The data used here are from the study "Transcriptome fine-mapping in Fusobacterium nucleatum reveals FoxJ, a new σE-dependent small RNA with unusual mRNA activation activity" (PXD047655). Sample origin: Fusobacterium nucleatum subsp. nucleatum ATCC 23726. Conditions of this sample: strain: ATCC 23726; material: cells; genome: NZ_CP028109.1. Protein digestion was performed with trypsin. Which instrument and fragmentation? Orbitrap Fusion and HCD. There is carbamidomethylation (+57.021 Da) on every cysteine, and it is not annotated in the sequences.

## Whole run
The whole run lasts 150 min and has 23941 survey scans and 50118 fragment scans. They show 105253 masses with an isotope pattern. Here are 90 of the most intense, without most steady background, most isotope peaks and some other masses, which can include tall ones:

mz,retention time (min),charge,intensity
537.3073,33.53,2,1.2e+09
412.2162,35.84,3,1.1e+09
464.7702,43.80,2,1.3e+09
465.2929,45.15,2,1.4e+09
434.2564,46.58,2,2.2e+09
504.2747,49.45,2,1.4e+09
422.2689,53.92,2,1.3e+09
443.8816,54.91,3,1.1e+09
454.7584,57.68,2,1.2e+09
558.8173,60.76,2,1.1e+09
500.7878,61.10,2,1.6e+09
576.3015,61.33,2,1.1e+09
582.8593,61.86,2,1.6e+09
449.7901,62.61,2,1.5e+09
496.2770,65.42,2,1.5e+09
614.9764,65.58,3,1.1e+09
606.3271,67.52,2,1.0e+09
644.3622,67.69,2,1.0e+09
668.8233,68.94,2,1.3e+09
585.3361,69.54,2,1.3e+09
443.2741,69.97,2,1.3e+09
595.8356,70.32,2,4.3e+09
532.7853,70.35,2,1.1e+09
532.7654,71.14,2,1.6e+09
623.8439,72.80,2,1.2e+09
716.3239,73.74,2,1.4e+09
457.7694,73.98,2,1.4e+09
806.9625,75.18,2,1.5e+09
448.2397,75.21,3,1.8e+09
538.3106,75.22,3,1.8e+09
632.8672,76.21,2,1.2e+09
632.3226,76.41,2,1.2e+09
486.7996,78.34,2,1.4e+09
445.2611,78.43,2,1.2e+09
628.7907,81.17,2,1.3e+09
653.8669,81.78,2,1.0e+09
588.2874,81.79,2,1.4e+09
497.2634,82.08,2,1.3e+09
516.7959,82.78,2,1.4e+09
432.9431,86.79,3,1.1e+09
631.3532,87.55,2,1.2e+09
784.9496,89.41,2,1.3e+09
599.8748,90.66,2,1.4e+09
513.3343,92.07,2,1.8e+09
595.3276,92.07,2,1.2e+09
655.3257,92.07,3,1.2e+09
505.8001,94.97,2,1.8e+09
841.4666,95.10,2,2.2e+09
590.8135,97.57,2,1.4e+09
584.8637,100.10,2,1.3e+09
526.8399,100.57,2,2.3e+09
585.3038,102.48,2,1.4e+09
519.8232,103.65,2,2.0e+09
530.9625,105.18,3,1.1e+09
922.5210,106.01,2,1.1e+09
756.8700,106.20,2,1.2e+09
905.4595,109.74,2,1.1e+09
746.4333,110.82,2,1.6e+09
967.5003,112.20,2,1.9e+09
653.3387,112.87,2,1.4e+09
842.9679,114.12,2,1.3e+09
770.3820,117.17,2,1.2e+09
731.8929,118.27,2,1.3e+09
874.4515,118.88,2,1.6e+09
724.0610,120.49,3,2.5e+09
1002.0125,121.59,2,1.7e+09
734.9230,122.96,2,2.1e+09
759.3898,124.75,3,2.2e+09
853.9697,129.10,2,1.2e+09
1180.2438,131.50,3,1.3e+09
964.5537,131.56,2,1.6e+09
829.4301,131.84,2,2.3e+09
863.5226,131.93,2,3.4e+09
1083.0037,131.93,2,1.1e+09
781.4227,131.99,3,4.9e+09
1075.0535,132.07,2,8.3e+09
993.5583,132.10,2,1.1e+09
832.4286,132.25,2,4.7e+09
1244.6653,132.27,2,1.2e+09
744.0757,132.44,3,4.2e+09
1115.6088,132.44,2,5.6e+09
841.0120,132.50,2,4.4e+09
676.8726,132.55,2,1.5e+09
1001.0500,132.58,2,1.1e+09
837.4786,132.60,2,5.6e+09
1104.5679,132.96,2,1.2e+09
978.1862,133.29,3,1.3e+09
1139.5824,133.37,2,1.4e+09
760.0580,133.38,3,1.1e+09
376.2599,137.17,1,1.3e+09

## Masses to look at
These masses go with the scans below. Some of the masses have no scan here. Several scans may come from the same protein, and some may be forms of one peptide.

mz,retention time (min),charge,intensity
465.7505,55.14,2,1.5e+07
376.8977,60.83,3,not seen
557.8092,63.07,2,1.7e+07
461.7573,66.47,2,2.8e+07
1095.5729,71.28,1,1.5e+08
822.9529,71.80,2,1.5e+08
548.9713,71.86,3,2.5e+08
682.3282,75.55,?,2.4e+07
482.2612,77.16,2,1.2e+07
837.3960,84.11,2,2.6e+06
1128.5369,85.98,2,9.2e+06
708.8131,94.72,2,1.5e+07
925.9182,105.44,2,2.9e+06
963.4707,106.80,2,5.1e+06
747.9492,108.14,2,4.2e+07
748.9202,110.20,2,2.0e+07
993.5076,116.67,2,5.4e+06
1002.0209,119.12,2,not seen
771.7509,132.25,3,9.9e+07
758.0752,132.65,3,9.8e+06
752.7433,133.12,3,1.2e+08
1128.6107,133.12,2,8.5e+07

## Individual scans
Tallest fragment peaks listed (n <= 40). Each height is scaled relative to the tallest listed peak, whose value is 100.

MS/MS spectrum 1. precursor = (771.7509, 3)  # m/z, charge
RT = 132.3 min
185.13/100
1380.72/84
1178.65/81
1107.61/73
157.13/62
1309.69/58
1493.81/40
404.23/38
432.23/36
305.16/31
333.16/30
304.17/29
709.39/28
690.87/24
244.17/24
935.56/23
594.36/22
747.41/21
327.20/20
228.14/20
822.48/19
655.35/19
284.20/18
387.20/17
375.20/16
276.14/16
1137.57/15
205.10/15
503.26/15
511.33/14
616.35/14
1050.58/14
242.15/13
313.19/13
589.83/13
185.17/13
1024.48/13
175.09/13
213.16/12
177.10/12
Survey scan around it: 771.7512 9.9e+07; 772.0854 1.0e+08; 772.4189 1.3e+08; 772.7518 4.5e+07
Annotation: no ion series assigned
Proposed peptide: no reliable match

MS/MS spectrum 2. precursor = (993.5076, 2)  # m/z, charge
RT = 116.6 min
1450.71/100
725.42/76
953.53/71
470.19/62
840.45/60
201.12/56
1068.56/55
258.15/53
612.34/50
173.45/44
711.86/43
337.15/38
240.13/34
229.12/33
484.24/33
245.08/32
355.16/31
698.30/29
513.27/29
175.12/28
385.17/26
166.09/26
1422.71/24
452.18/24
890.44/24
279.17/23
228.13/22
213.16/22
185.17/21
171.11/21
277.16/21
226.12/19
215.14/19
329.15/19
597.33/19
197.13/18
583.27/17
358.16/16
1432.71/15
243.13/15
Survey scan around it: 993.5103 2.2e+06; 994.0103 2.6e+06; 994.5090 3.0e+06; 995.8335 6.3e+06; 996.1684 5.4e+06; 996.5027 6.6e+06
Annotation: 166.09 = y1 +F; 279.17 = y2 +L; 513.27 = b5; 612.34 = b6 +V; 725.42 = b7 +I; 840.45 = b8 +D; 953.53 = b9 +I; 1068.56 = b10 +D; 1450.71 = b14; 1432.71 = b14-H2O; 1422.71 = a14; 240.13 = int(ISG-H2O); 258.15 = int(ISG); 358.16 = int(IDE); 385.17 = int(PSAE); 484.24 = int(PSAEV); 597.33 = int(PSAEVI)
Proposed peptide: KPSAEVIDIDEN[-17.0265]GVISGLF
How sure: medium
Protein: Formate--tetrahydrofolate ligase (fhs, Q8RHF4), if the peptide is right

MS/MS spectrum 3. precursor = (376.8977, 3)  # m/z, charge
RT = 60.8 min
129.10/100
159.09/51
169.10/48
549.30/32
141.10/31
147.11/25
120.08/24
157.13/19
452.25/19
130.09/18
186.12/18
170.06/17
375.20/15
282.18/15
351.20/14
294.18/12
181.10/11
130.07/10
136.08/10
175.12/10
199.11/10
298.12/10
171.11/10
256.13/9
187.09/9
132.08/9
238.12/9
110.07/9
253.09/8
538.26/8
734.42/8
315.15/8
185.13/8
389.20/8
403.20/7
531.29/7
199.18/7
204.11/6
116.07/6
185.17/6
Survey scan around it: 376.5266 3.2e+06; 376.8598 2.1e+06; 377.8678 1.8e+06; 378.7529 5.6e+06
Annotation: 147.11 = y1 +K; 294.18 = y2 +F; 351.20 = y3 +G; 452.25 = y4 +T; 549.30 = y5 +P; 734.42 = y7 +GK; 169.10 = b2 +PA; 282.18 = b3 +L; 129.10 = y1-H2O; 130.09 = y1-NH3; 531.29 = y5-H2O; 141.10 = a2; 238.12 = int(PTG-H2O); 256.13 = int(PTG); 403.20 = int(PTGF); 120.08 = immonium F
Proposed peptide: PALLGKPTGFK
How sure: high
Protein: Formate--tetrahydrofolate ligase (fhs, Q8RHF4)

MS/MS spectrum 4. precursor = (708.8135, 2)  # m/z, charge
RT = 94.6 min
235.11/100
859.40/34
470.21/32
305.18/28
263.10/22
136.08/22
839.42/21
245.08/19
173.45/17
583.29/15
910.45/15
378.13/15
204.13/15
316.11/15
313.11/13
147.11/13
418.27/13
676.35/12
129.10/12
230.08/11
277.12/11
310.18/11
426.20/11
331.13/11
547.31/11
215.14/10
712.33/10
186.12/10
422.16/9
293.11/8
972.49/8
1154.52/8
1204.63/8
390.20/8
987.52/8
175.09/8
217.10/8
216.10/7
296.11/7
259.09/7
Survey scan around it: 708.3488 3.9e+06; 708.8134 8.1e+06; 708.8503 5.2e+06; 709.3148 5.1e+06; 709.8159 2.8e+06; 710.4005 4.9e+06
Annotation: 147.11 = y1 +K; 204.13 = y2 +G; 305.18 = y3 +T; 418.27 = y4 +L; 547.31 = y5 +E; 676.35 = y6 +E; 839.42 = y7 +Y; 910.45 = y8 +A; 1154.52 = y10 +DE; 263.10 = b2 +DF; 378.13 = b3 +D; 129.10 = y1-H2O; 186.12 = y2-H2O; 235.11 = a2; 215.14 = int(LT); 245.08 = int(DE); 259.09 = int(EE); 293.11 = int(YE); 316.11 = int(DEA); 422.16 = int(YEE); 136.08 = immonium Y
Proposed peptide: DFDEAYEELTGK
How sure: high
Protein: RNA methyltransferase, TrmH family, group 3 (trmH, D5REJ5)

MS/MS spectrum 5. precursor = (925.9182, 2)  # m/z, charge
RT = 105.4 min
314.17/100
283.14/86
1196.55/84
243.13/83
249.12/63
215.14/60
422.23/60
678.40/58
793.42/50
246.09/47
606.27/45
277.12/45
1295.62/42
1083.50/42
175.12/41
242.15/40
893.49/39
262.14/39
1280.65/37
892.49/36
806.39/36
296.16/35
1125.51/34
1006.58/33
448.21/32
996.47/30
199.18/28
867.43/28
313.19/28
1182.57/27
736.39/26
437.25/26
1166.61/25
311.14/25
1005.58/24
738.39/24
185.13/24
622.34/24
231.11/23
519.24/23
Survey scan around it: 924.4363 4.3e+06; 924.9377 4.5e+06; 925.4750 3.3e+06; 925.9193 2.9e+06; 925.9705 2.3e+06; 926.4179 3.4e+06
Annotation: 262.14 = y2 +DK; 448.21 = y4 +AD; 519.24 = y5 +A; 606.27 = y6 +S; 806.39 = y8 +SL; 1083.50 = y10 +NY; 1182.57 = y11 +V; 277.12 = b2 +EF; 249.12 = a2
Proposed peptide: EFMNFVNYSLSAADDK
How sure: high
Protein: MORN repeat protein (HMPREF0397_2085, D5RFV0)
Looks chimeric with: ELALQVAEEMNSLSTSK [z=2] - 243.13 = b2; 314.17 = b3; 422.23 = y4; 622.34 = y6; 736.39 = y7; 867.43 = y8; 996.47 = y9; 1125.51 = y10; 1196.55 = y11; 1295.62 = y12

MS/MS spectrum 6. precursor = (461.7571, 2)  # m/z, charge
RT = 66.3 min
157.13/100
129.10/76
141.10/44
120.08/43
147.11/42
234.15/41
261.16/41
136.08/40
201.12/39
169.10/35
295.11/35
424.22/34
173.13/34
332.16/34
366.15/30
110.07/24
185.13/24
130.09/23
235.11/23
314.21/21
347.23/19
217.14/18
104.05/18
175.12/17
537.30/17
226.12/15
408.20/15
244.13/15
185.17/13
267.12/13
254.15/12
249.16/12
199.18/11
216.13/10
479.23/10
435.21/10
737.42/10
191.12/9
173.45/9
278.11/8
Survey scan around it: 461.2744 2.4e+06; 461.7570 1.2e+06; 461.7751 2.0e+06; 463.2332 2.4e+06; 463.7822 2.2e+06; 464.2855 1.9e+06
Annotation: 147.11 = y1 +K; 234.15 = y2 +S; 347.23 = y3 +I; 169.10 = b2 +PA; 332.16 = b3 +Y; 129.10 = y1-H2O; 130.09 = y1-NH3; 216.13 = y2-H2O; 141.10 = a2; 314.21 = int(IIS); 366.15 = int(AYM); 408.20 = int(YMI); 479.23 = int(AYMI); 104.05 = immonium M; 136.08 = immonium Y
Proposed peptide: PAYMIISK
How sure: high
Protein: MORN repeat protein (HMPREF0397_2085, D5RFV0)

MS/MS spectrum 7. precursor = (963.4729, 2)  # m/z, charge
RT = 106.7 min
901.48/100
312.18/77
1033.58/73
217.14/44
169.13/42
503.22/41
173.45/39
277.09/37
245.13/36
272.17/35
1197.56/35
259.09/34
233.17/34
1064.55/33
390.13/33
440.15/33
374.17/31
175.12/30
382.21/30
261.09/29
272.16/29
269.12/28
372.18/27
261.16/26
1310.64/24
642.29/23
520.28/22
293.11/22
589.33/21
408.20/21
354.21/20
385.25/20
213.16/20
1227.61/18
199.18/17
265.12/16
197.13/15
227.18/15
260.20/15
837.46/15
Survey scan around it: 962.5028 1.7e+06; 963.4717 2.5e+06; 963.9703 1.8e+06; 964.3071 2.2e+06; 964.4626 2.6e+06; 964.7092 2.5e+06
Annotation: 589.33 = y5; 1197.56 = y10; 1310.64 = y11 +I; 245.13 = b2 +LM; 374.17 = b3 +E; 503.22 = b4 +E; 217.14 = a2
Proposed peptide: LMEEIIFENSMSNLQK
How sure: fairly high
Protein: MORN repeat protein (HMPREF0397_2085, D5RFV0)

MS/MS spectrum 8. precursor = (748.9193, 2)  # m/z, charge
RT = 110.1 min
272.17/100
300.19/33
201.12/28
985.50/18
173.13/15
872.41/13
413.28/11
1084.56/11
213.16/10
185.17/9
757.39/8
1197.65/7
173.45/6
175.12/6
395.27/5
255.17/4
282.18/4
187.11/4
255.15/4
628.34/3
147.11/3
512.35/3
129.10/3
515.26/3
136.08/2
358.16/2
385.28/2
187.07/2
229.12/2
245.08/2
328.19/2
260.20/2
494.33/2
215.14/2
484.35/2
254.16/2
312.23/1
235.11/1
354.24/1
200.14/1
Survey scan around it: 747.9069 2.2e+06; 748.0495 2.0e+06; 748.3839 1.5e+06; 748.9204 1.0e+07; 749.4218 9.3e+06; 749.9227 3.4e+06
Annotation: 175.12 = y1 +R; 272.17 = y2 +P; 515.26 = y4 +QD; 628.34 = y5 +I; 757.39 = y6 +E; 872.41 = y7 +D; 985.50 = y8 +L; 1084.56 = y9 +V; 1197.65 = y10 +L; 201.12 = b2 +SL; 300.19 = b3 +V; 413.28 = b4 +L; 512.35 = b5 +V; 254.16 = y2-H2O; 255.15 = y2-NH3; 282.18 = b3-H2O; 395.27 = b4-H2O; 494.33 = b5-H2O; 173.13 = a2; 385.28 = a4; 484.35 = a5; 185.17 = int(LV-CO); 213.16 = int(LV); 229.12 = int(LD); 245.08 = int(DE); 312.23 = int(VLV); 328.19 = int(VLD); 358.16 = int(LDE)
Proposed peptide: SLVLVLDEIQDPR
How sure: high
Protein: RNA methyltransferase, TrmH family, group 3 (trmH, D5REJ5)

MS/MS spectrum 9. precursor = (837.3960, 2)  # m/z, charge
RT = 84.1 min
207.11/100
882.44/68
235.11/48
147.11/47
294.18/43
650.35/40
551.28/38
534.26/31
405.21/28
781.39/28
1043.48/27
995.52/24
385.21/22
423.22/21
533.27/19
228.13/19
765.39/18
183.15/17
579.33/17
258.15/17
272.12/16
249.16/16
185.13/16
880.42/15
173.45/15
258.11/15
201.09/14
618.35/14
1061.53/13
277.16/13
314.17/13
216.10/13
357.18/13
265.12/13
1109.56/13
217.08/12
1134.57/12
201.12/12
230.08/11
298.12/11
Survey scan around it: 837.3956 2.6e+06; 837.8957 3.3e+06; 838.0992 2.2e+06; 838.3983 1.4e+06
Annotation: 147.11 = y1 +K; 294.18 = y2 +F; 423.22 = y3 +E; 551.28 = y4 +Q; 650.35 = y5 +V; 781.39 = y6 +M; 882.44 = y7 +T; 995.52 = y8 +L; 1109.56 = y9 +N; 235.11 = b2 +AY; 277.16 = y2-NH3; 405.21 = y3-H2O; 533.27 = y4-H2O; 534.26 = y4-NH3; 207.11 = a2; 217.08 = int(TD); 228.13 = int(NL); 230.08 = int(DN); 258.11 = int(QE); 265.12 = int(YT); 357.18 = int(VQE)
Proposed peptide: AYTDNNLTMVQEFK
How sure: high
Protein: MORN repeat protein (HMPREF0397_2085, D5RFV0)

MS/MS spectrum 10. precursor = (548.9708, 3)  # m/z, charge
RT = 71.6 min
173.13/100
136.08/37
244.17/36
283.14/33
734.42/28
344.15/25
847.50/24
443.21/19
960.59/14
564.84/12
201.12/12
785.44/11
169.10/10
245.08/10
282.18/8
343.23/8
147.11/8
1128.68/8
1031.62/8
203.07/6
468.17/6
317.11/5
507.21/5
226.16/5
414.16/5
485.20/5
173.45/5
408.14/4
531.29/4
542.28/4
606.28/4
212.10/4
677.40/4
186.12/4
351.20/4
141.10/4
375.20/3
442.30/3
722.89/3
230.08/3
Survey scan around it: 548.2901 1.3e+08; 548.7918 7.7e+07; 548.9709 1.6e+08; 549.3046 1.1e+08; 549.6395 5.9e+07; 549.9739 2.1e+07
Relative to scan 3, this peptide measures about 516.22 Da heavier. Recurring here: scan 3's y1, y3 and y7.
Annotation: 147.11 = y1 +K; 351.20 = y3 +GF; 677.40 = y6 +KPT; 734.42 = y7 +G; 847.50 = y8 +L; 960.59 = y9 +L; 1031.62 = y10 +A; 1128.68 = y11 +P; 564.84 = y11 2+; 722.89 = y14 2+ +SDN; 201.12 = b2 +SI; 531.29 = y5-H2O; 173.13 = a2; 141.10 = int(PA-CO); 169.10 = int(PA); 186.12 = int(GK); 203.07 = int(SD); 212.10 = int(NP); 226.16 = int(KP); 230.08 = int(DN); 282.18 = int(PAL); 317.11 = int(SDN); 414.16 = int(SDNP)
Proposed peptide: SISDNPALLGKPTGFK
How sure: high
Protein: Formate--tetrahydrofolate ligase (fhs, Q8RHF4)

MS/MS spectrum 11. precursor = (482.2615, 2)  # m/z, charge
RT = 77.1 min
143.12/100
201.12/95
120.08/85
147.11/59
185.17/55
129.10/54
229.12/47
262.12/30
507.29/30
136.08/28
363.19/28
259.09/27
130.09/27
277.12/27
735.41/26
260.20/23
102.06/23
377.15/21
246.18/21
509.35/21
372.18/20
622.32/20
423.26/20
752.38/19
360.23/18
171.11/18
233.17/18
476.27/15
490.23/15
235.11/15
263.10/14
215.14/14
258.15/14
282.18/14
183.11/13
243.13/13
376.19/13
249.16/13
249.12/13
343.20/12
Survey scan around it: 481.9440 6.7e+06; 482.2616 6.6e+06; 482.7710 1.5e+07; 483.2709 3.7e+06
Annotation: 147.11 = y1 +K; 246.18 = y2 +V; 360.23 = y3 +N; 507.29 = y4 +F; 622.32 = y5 +D; 735.41 = y6 +L; 229.12 = b2 +VE; 129.10 = y1-H2O; 130.09 = y1-NH3; 343.20 = y3-NH3; 201.12 = a2; 376.19 = int(LDF); 377.15 = int(DFN); 490.23 = int(LDFN); 102.06 = immonium E; 120.08 = immonium F
Proposed peptide: VELDFNVK
How sure: high
Protein: MORN repeat protein (HMPREF0397_2085, D5RFV0)

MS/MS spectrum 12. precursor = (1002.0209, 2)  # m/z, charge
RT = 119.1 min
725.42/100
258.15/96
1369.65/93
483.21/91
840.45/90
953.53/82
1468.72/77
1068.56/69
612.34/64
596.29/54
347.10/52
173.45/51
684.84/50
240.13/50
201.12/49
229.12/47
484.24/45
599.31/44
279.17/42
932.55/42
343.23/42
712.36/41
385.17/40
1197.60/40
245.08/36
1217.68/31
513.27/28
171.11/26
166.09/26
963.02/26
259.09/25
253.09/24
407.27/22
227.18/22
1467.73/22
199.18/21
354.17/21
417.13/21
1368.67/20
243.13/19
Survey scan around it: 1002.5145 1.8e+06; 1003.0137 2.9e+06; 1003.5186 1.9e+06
Annotation: 166.09 = y1 +F; 279.17 = y2 +L; 513.27 = b5; 612.34 = b6 +V; 725.42 = b7 +I; 840.45 = b8 +D; 953.53 = b9 +I; 1068.56 = b10 +D; 1197.60 = b11 +E; 1368.67 = b13 +NG; 684.84 = b13 2+; 1467.73 = b14 +V; 240.13 = int(ISG-H2O); 258.15 = int(ISG); 385.17 = int(PSAE); 484.24 = int(PSAEV)
Proposed peptide: KPSAEVIDIDENGVISGLF
How sure: high
Protein: Formate--tetrahydrofolate ligase (fhs, Q8RHF4)

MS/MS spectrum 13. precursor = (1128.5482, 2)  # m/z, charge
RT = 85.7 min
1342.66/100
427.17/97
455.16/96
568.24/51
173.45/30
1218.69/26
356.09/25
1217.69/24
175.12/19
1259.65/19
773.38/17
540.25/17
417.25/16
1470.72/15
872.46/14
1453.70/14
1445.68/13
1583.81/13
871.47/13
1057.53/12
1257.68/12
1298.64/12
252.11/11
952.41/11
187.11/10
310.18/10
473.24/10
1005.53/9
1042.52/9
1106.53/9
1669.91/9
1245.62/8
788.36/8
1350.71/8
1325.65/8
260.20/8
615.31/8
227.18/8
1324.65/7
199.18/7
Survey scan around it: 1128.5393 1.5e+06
Annotation: 310.18 = y2 +YK; 473.24 = y3 +Y; 952.41 = y7
Proposed peptide: KIEN[+0.9840]SQGVAVYISNYDYYK selected as M+1
How sure: low
Lower-ranked matches: KIENSQ[+0.9840]GVAVYISNYDYYK selected as M+1 [very low]
Protein: RNA methyltransferase, TrmH family, group 3 (trmH, D5REJ5), if the peptide is right

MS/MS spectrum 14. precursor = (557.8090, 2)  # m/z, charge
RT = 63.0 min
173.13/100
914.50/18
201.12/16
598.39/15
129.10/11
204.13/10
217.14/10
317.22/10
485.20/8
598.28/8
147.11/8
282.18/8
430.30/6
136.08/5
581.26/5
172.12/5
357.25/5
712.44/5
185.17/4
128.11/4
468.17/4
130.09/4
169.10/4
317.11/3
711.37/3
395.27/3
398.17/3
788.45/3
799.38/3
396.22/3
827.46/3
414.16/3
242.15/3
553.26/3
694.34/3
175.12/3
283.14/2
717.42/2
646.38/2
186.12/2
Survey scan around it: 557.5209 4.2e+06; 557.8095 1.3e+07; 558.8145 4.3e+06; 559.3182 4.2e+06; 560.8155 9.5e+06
Relative to scan 10, the neutral mass is about 530.29 Da lighter. Shared peaks include scan 10's b2 and y1. Moved by the same mass: scan 10's y7 to 204.13 (y2 here), y8 to 317.22 (y3 here), y9 to 430.30 (y4 here), y11 to 598.39 (y6 here).
Annotation: 147.11 = y1 +K; 204.13 = y2 +G; 317.22 = y3 +L; 430.30 = y4 +L; 598.39 = y6 +PA; 712.44 = y7 +N; 827.46 = y8 +D; 914.50 = y9 +S; 201.12 = b2 +SI; 129.10 = y1-H2O; 130.09 = y1-NH3; 186.12 = y2-H2O; 173.13 = a2; 169.10 = int(PA); 282.18 = int(PAL); 283.14 = int(NPA); 317.11 = int(SDN); 395.27 = int(PALL); 396.22 = int(NPAL); 398.17 = int(DNPA); 414.16 = int(SDNP)
Proposed peptide: SISDNPALLGK
How sure: high
Protein: Formate--tetrahydrofolate ligase (fhs, Q8RHF4)

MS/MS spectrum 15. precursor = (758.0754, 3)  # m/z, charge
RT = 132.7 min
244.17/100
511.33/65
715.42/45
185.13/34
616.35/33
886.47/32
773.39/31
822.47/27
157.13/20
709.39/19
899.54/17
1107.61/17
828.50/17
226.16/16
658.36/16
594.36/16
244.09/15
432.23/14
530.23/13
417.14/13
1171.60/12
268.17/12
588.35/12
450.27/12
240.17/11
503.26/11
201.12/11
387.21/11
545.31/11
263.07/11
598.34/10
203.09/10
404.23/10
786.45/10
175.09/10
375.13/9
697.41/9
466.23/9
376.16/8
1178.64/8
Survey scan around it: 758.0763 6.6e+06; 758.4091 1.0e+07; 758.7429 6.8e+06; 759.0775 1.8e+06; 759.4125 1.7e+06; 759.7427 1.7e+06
Annotation: 244.17 = y2 +PK; 511.33 = y5 +PGL; 658.36 = y6 +M[+15.9949]; 773.39 = y7 +D; 886.47 = y8 +I; 1171.60 = y11 +GDI; 185.13 = b2 +LA; 616.35 = b7; 715.42 = b8 +V; 828.50 = b9 +I; 899.54 = b10 +A; 226.16 = y2-H2O; 594.36 = y6-CH4SO; 709.39 = y7-CH4SO; 822.47 = y8-CH4SO; 1107.61 = y11-CH4SO; 1178.64 = y12-CH4SO; 598.34 = b7-H2O; 697.41 = b8-H2O; 157.13 = a2; 588.35 = a7; 175.09 = int(AM-CO); 203.09 = int(AM); 244.09 = int(AGD); 263.07 = int(DM[+15.9949]); 268.17 = int(PGL); 375.13 = int(MAGD); 376.16 = int(IDM[+15.9949]); 387.21 = int(IAMA); 417.14 = int(DM[+15.9949]PG)
Proposed peptide: LAVGAGFVIAMAGDIIDM[+15.9949]PGLPK
How sure: high
Protein: Formate--tetrahydrofolate ligase (fhs, Q8RHF4)

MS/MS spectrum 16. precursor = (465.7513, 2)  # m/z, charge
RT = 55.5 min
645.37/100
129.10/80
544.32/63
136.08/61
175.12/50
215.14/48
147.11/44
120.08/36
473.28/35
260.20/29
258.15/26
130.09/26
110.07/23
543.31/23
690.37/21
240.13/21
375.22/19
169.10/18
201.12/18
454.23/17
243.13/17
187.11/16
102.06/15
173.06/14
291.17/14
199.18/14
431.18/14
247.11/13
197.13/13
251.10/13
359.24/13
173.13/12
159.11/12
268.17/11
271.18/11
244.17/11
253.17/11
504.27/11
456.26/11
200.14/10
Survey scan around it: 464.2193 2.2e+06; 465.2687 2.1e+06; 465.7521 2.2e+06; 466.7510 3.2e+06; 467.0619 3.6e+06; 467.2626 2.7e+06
Annotation: no ion series assigned
Proposed peptide: unassigned

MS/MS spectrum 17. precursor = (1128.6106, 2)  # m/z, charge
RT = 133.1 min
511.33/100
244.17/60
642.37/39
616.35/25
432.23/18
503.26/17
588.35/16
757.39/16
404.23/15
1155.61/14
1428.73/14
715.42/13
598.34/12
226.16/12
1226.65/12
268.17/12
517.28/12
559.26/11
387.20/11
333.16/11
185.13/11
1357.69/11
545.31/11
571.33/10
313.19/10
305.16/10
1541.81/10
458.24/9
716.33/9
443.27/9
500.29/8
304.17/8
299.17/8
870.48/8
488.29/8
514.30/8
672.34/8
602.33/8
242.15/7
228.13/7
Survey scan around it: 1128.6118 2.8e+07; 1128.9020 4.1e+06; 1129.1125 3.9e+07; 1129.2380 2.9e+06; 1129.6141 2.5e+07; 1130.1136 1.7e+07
Compared with scan 15, the neutral mass is about 16.00 Da lighter. The peaks in common include that scan's b2, b7, b8, y2 and y5. Shifted by that mass: scan 15's y6 to 642.37, y7 to 757.39, y8 to 870.48, y11 to 1155.61.
Annotation: 244.17 = y2 +PK; 511.33 = y5 +PGL; 642.37 = y6 +M; 757.39 = y7 +D; 870.48 = y8 +I; 1155.61 = y11 +GDI; 1226.65 = y12 +A; 1357.69 = y13 +M; 1428.73 = y14 +A; 1541.81 = y15 +I; 185.13 = b2 +LA; 616.35 = b7; 715.42 = b8 +V; 226.16 = y2-H2O; 598.34 = b7-H2O; 588.35 = a7; 228.13 = int(AVG); 268.17 = int(PGL); 299.17 = int(AVGA); 304.17 = int(GFV); 333.16 = int(GAGF); 387.20 = int(IAMA)
Proposed peptide: LAVGAGFVIAMAGDIIDMPGLPK
How sure: high
Protein: Formate--tetrahydrofolate ligase (fhs, Q8RHF4)

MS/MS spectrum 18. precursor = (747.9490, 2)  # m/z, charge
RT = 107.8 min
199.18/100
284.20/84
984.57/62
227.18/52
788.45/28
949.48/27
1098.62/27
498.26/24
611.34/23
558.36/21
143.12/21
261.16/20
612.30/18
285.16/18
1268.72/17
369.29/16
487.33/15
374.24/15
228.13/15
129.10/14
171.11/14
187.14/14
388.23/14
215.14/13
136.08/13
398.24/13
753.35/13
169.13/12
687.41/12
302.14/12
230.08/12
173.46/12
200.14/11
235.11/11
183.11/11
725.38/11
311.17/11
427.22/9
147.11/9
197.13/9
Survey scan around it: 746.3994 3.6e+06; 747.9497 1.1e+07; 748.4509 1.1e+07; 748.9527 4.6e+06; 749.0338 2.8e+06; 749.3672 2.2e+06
Annotation: 147.11 = y1 +K; 261.16 = y2 +N; 374.24 = y3 +L; 487.33 = y4 +L; 558.36 = y5 +A; 687.41 = y6 +E; 788.45 = y7 +T; 984.57 = y9 +PV; 1098.62 = y10 +N; 1268.72 = y12 +GI; 227.18 = b2 +II; 284.20 = b3 +G; 129.10 = y1-H2O; 199.18 = a2; 143.12 = int(IG-CO); 169.13 = int(PV-CO); 171.11 = int(IG); 197.13 = int(PV); 200.14 = int(IN-CO); 228.13 = int(IN); 285.16 = int(GIN); 302.14 = int(TEA); 311.17 = int(NPV); 398.24 = int(IGIN); 427.22 = int(PVTE); 498.26 = int(PVTEA); 611.34 = int(PVTEAL)
Proposed peptide: IIGINPVTEALLNK
How sure: high
Protein: RNA methyltransferase, TrmH family, group 3 (trmH, D5REJ5)

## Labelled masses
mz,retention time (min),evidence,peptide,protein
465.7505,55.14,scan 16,no label,-
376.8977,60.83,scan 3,PALLGKPTGFK,fhs
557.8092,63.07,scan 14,SISDNPALLGK,fhs
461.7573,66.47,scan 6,PAYMIISK,MORN repeat protein (D5RFV0)
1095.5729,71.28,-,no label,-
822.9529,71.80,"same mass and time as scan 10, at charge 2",SISDNPALLGKPTGFK,fhs
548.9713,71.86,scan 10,SISDNPALLGKPTGFK,fhs
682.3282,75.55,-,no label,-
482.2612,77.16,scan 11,VELDFNVK,MORN repeat protein (D5RFV0)
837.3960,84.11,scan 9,AYTDNNLTMVQEFK,MORN repeat protein (D5RFV0)
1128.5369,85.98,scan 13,KIEN[+0.9840]SQGVAVYISNYDYYK selected as M+1 (only a guess),"trmH, if the peptide is right"
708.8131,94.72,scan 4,DFDEAYEELTGK,trmH
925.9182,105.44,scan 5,EFMNFVNYSLSAADDK,MORN repeat protein (D5RFV0)
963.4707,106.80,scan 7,LMEEIIFENSMSNLQK,MORN repeat protein (D5RFV0)
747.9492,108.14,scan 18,IIGINPVTEALLNK,trmH
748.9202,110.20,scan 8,SLVLVLDEIQDPR,trmH
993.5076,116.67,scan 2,KPSAEVIDIDEN[-17.0265]GVISGLF (uncertain),"fhs, if the peptide is right"
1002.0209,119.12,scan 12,KPSAEVIDIDENGVISGLF,fhs
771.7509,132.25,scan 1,no label,-
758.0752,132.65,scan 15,LAVGAGFVIAMAGDIIDM[+15.9949]PGLPK,fhs
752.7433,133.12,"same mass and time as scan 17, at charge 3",LAVGAGFVIAMAGDIIDMPGLPK,fhs
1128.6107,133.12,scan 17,LAVGAGFVIAMAGDIIDMPGLPK,fhs

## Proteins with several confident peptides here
- Scans 3, 10, 12, 14, 15 and 17: 5 peptides of Formate--tetrahydrofolate ligase (fhs, Q8RHF4). These scans cover residues 480-495 and 503-544 of its 544 residues. Scan 2 may belong here too.
- Scans 4, 8 and 18: 3 peptides of RNA methyltransferase, TrmH family, group 3 (trmH, D5REJ5). These scans cover residues 4-17, 74-85 and 88-100 of its 234 residues. Scan 13 may belong here too.
- Scans 5, 6, 7, 9 and 11: 5 peptides of MORN repeat protein (HMPREF0397_2085, D5RFV0). These scans cover residues 35-42, 104-119, 133-140, 203-216 and 256-271 of its 343 residues.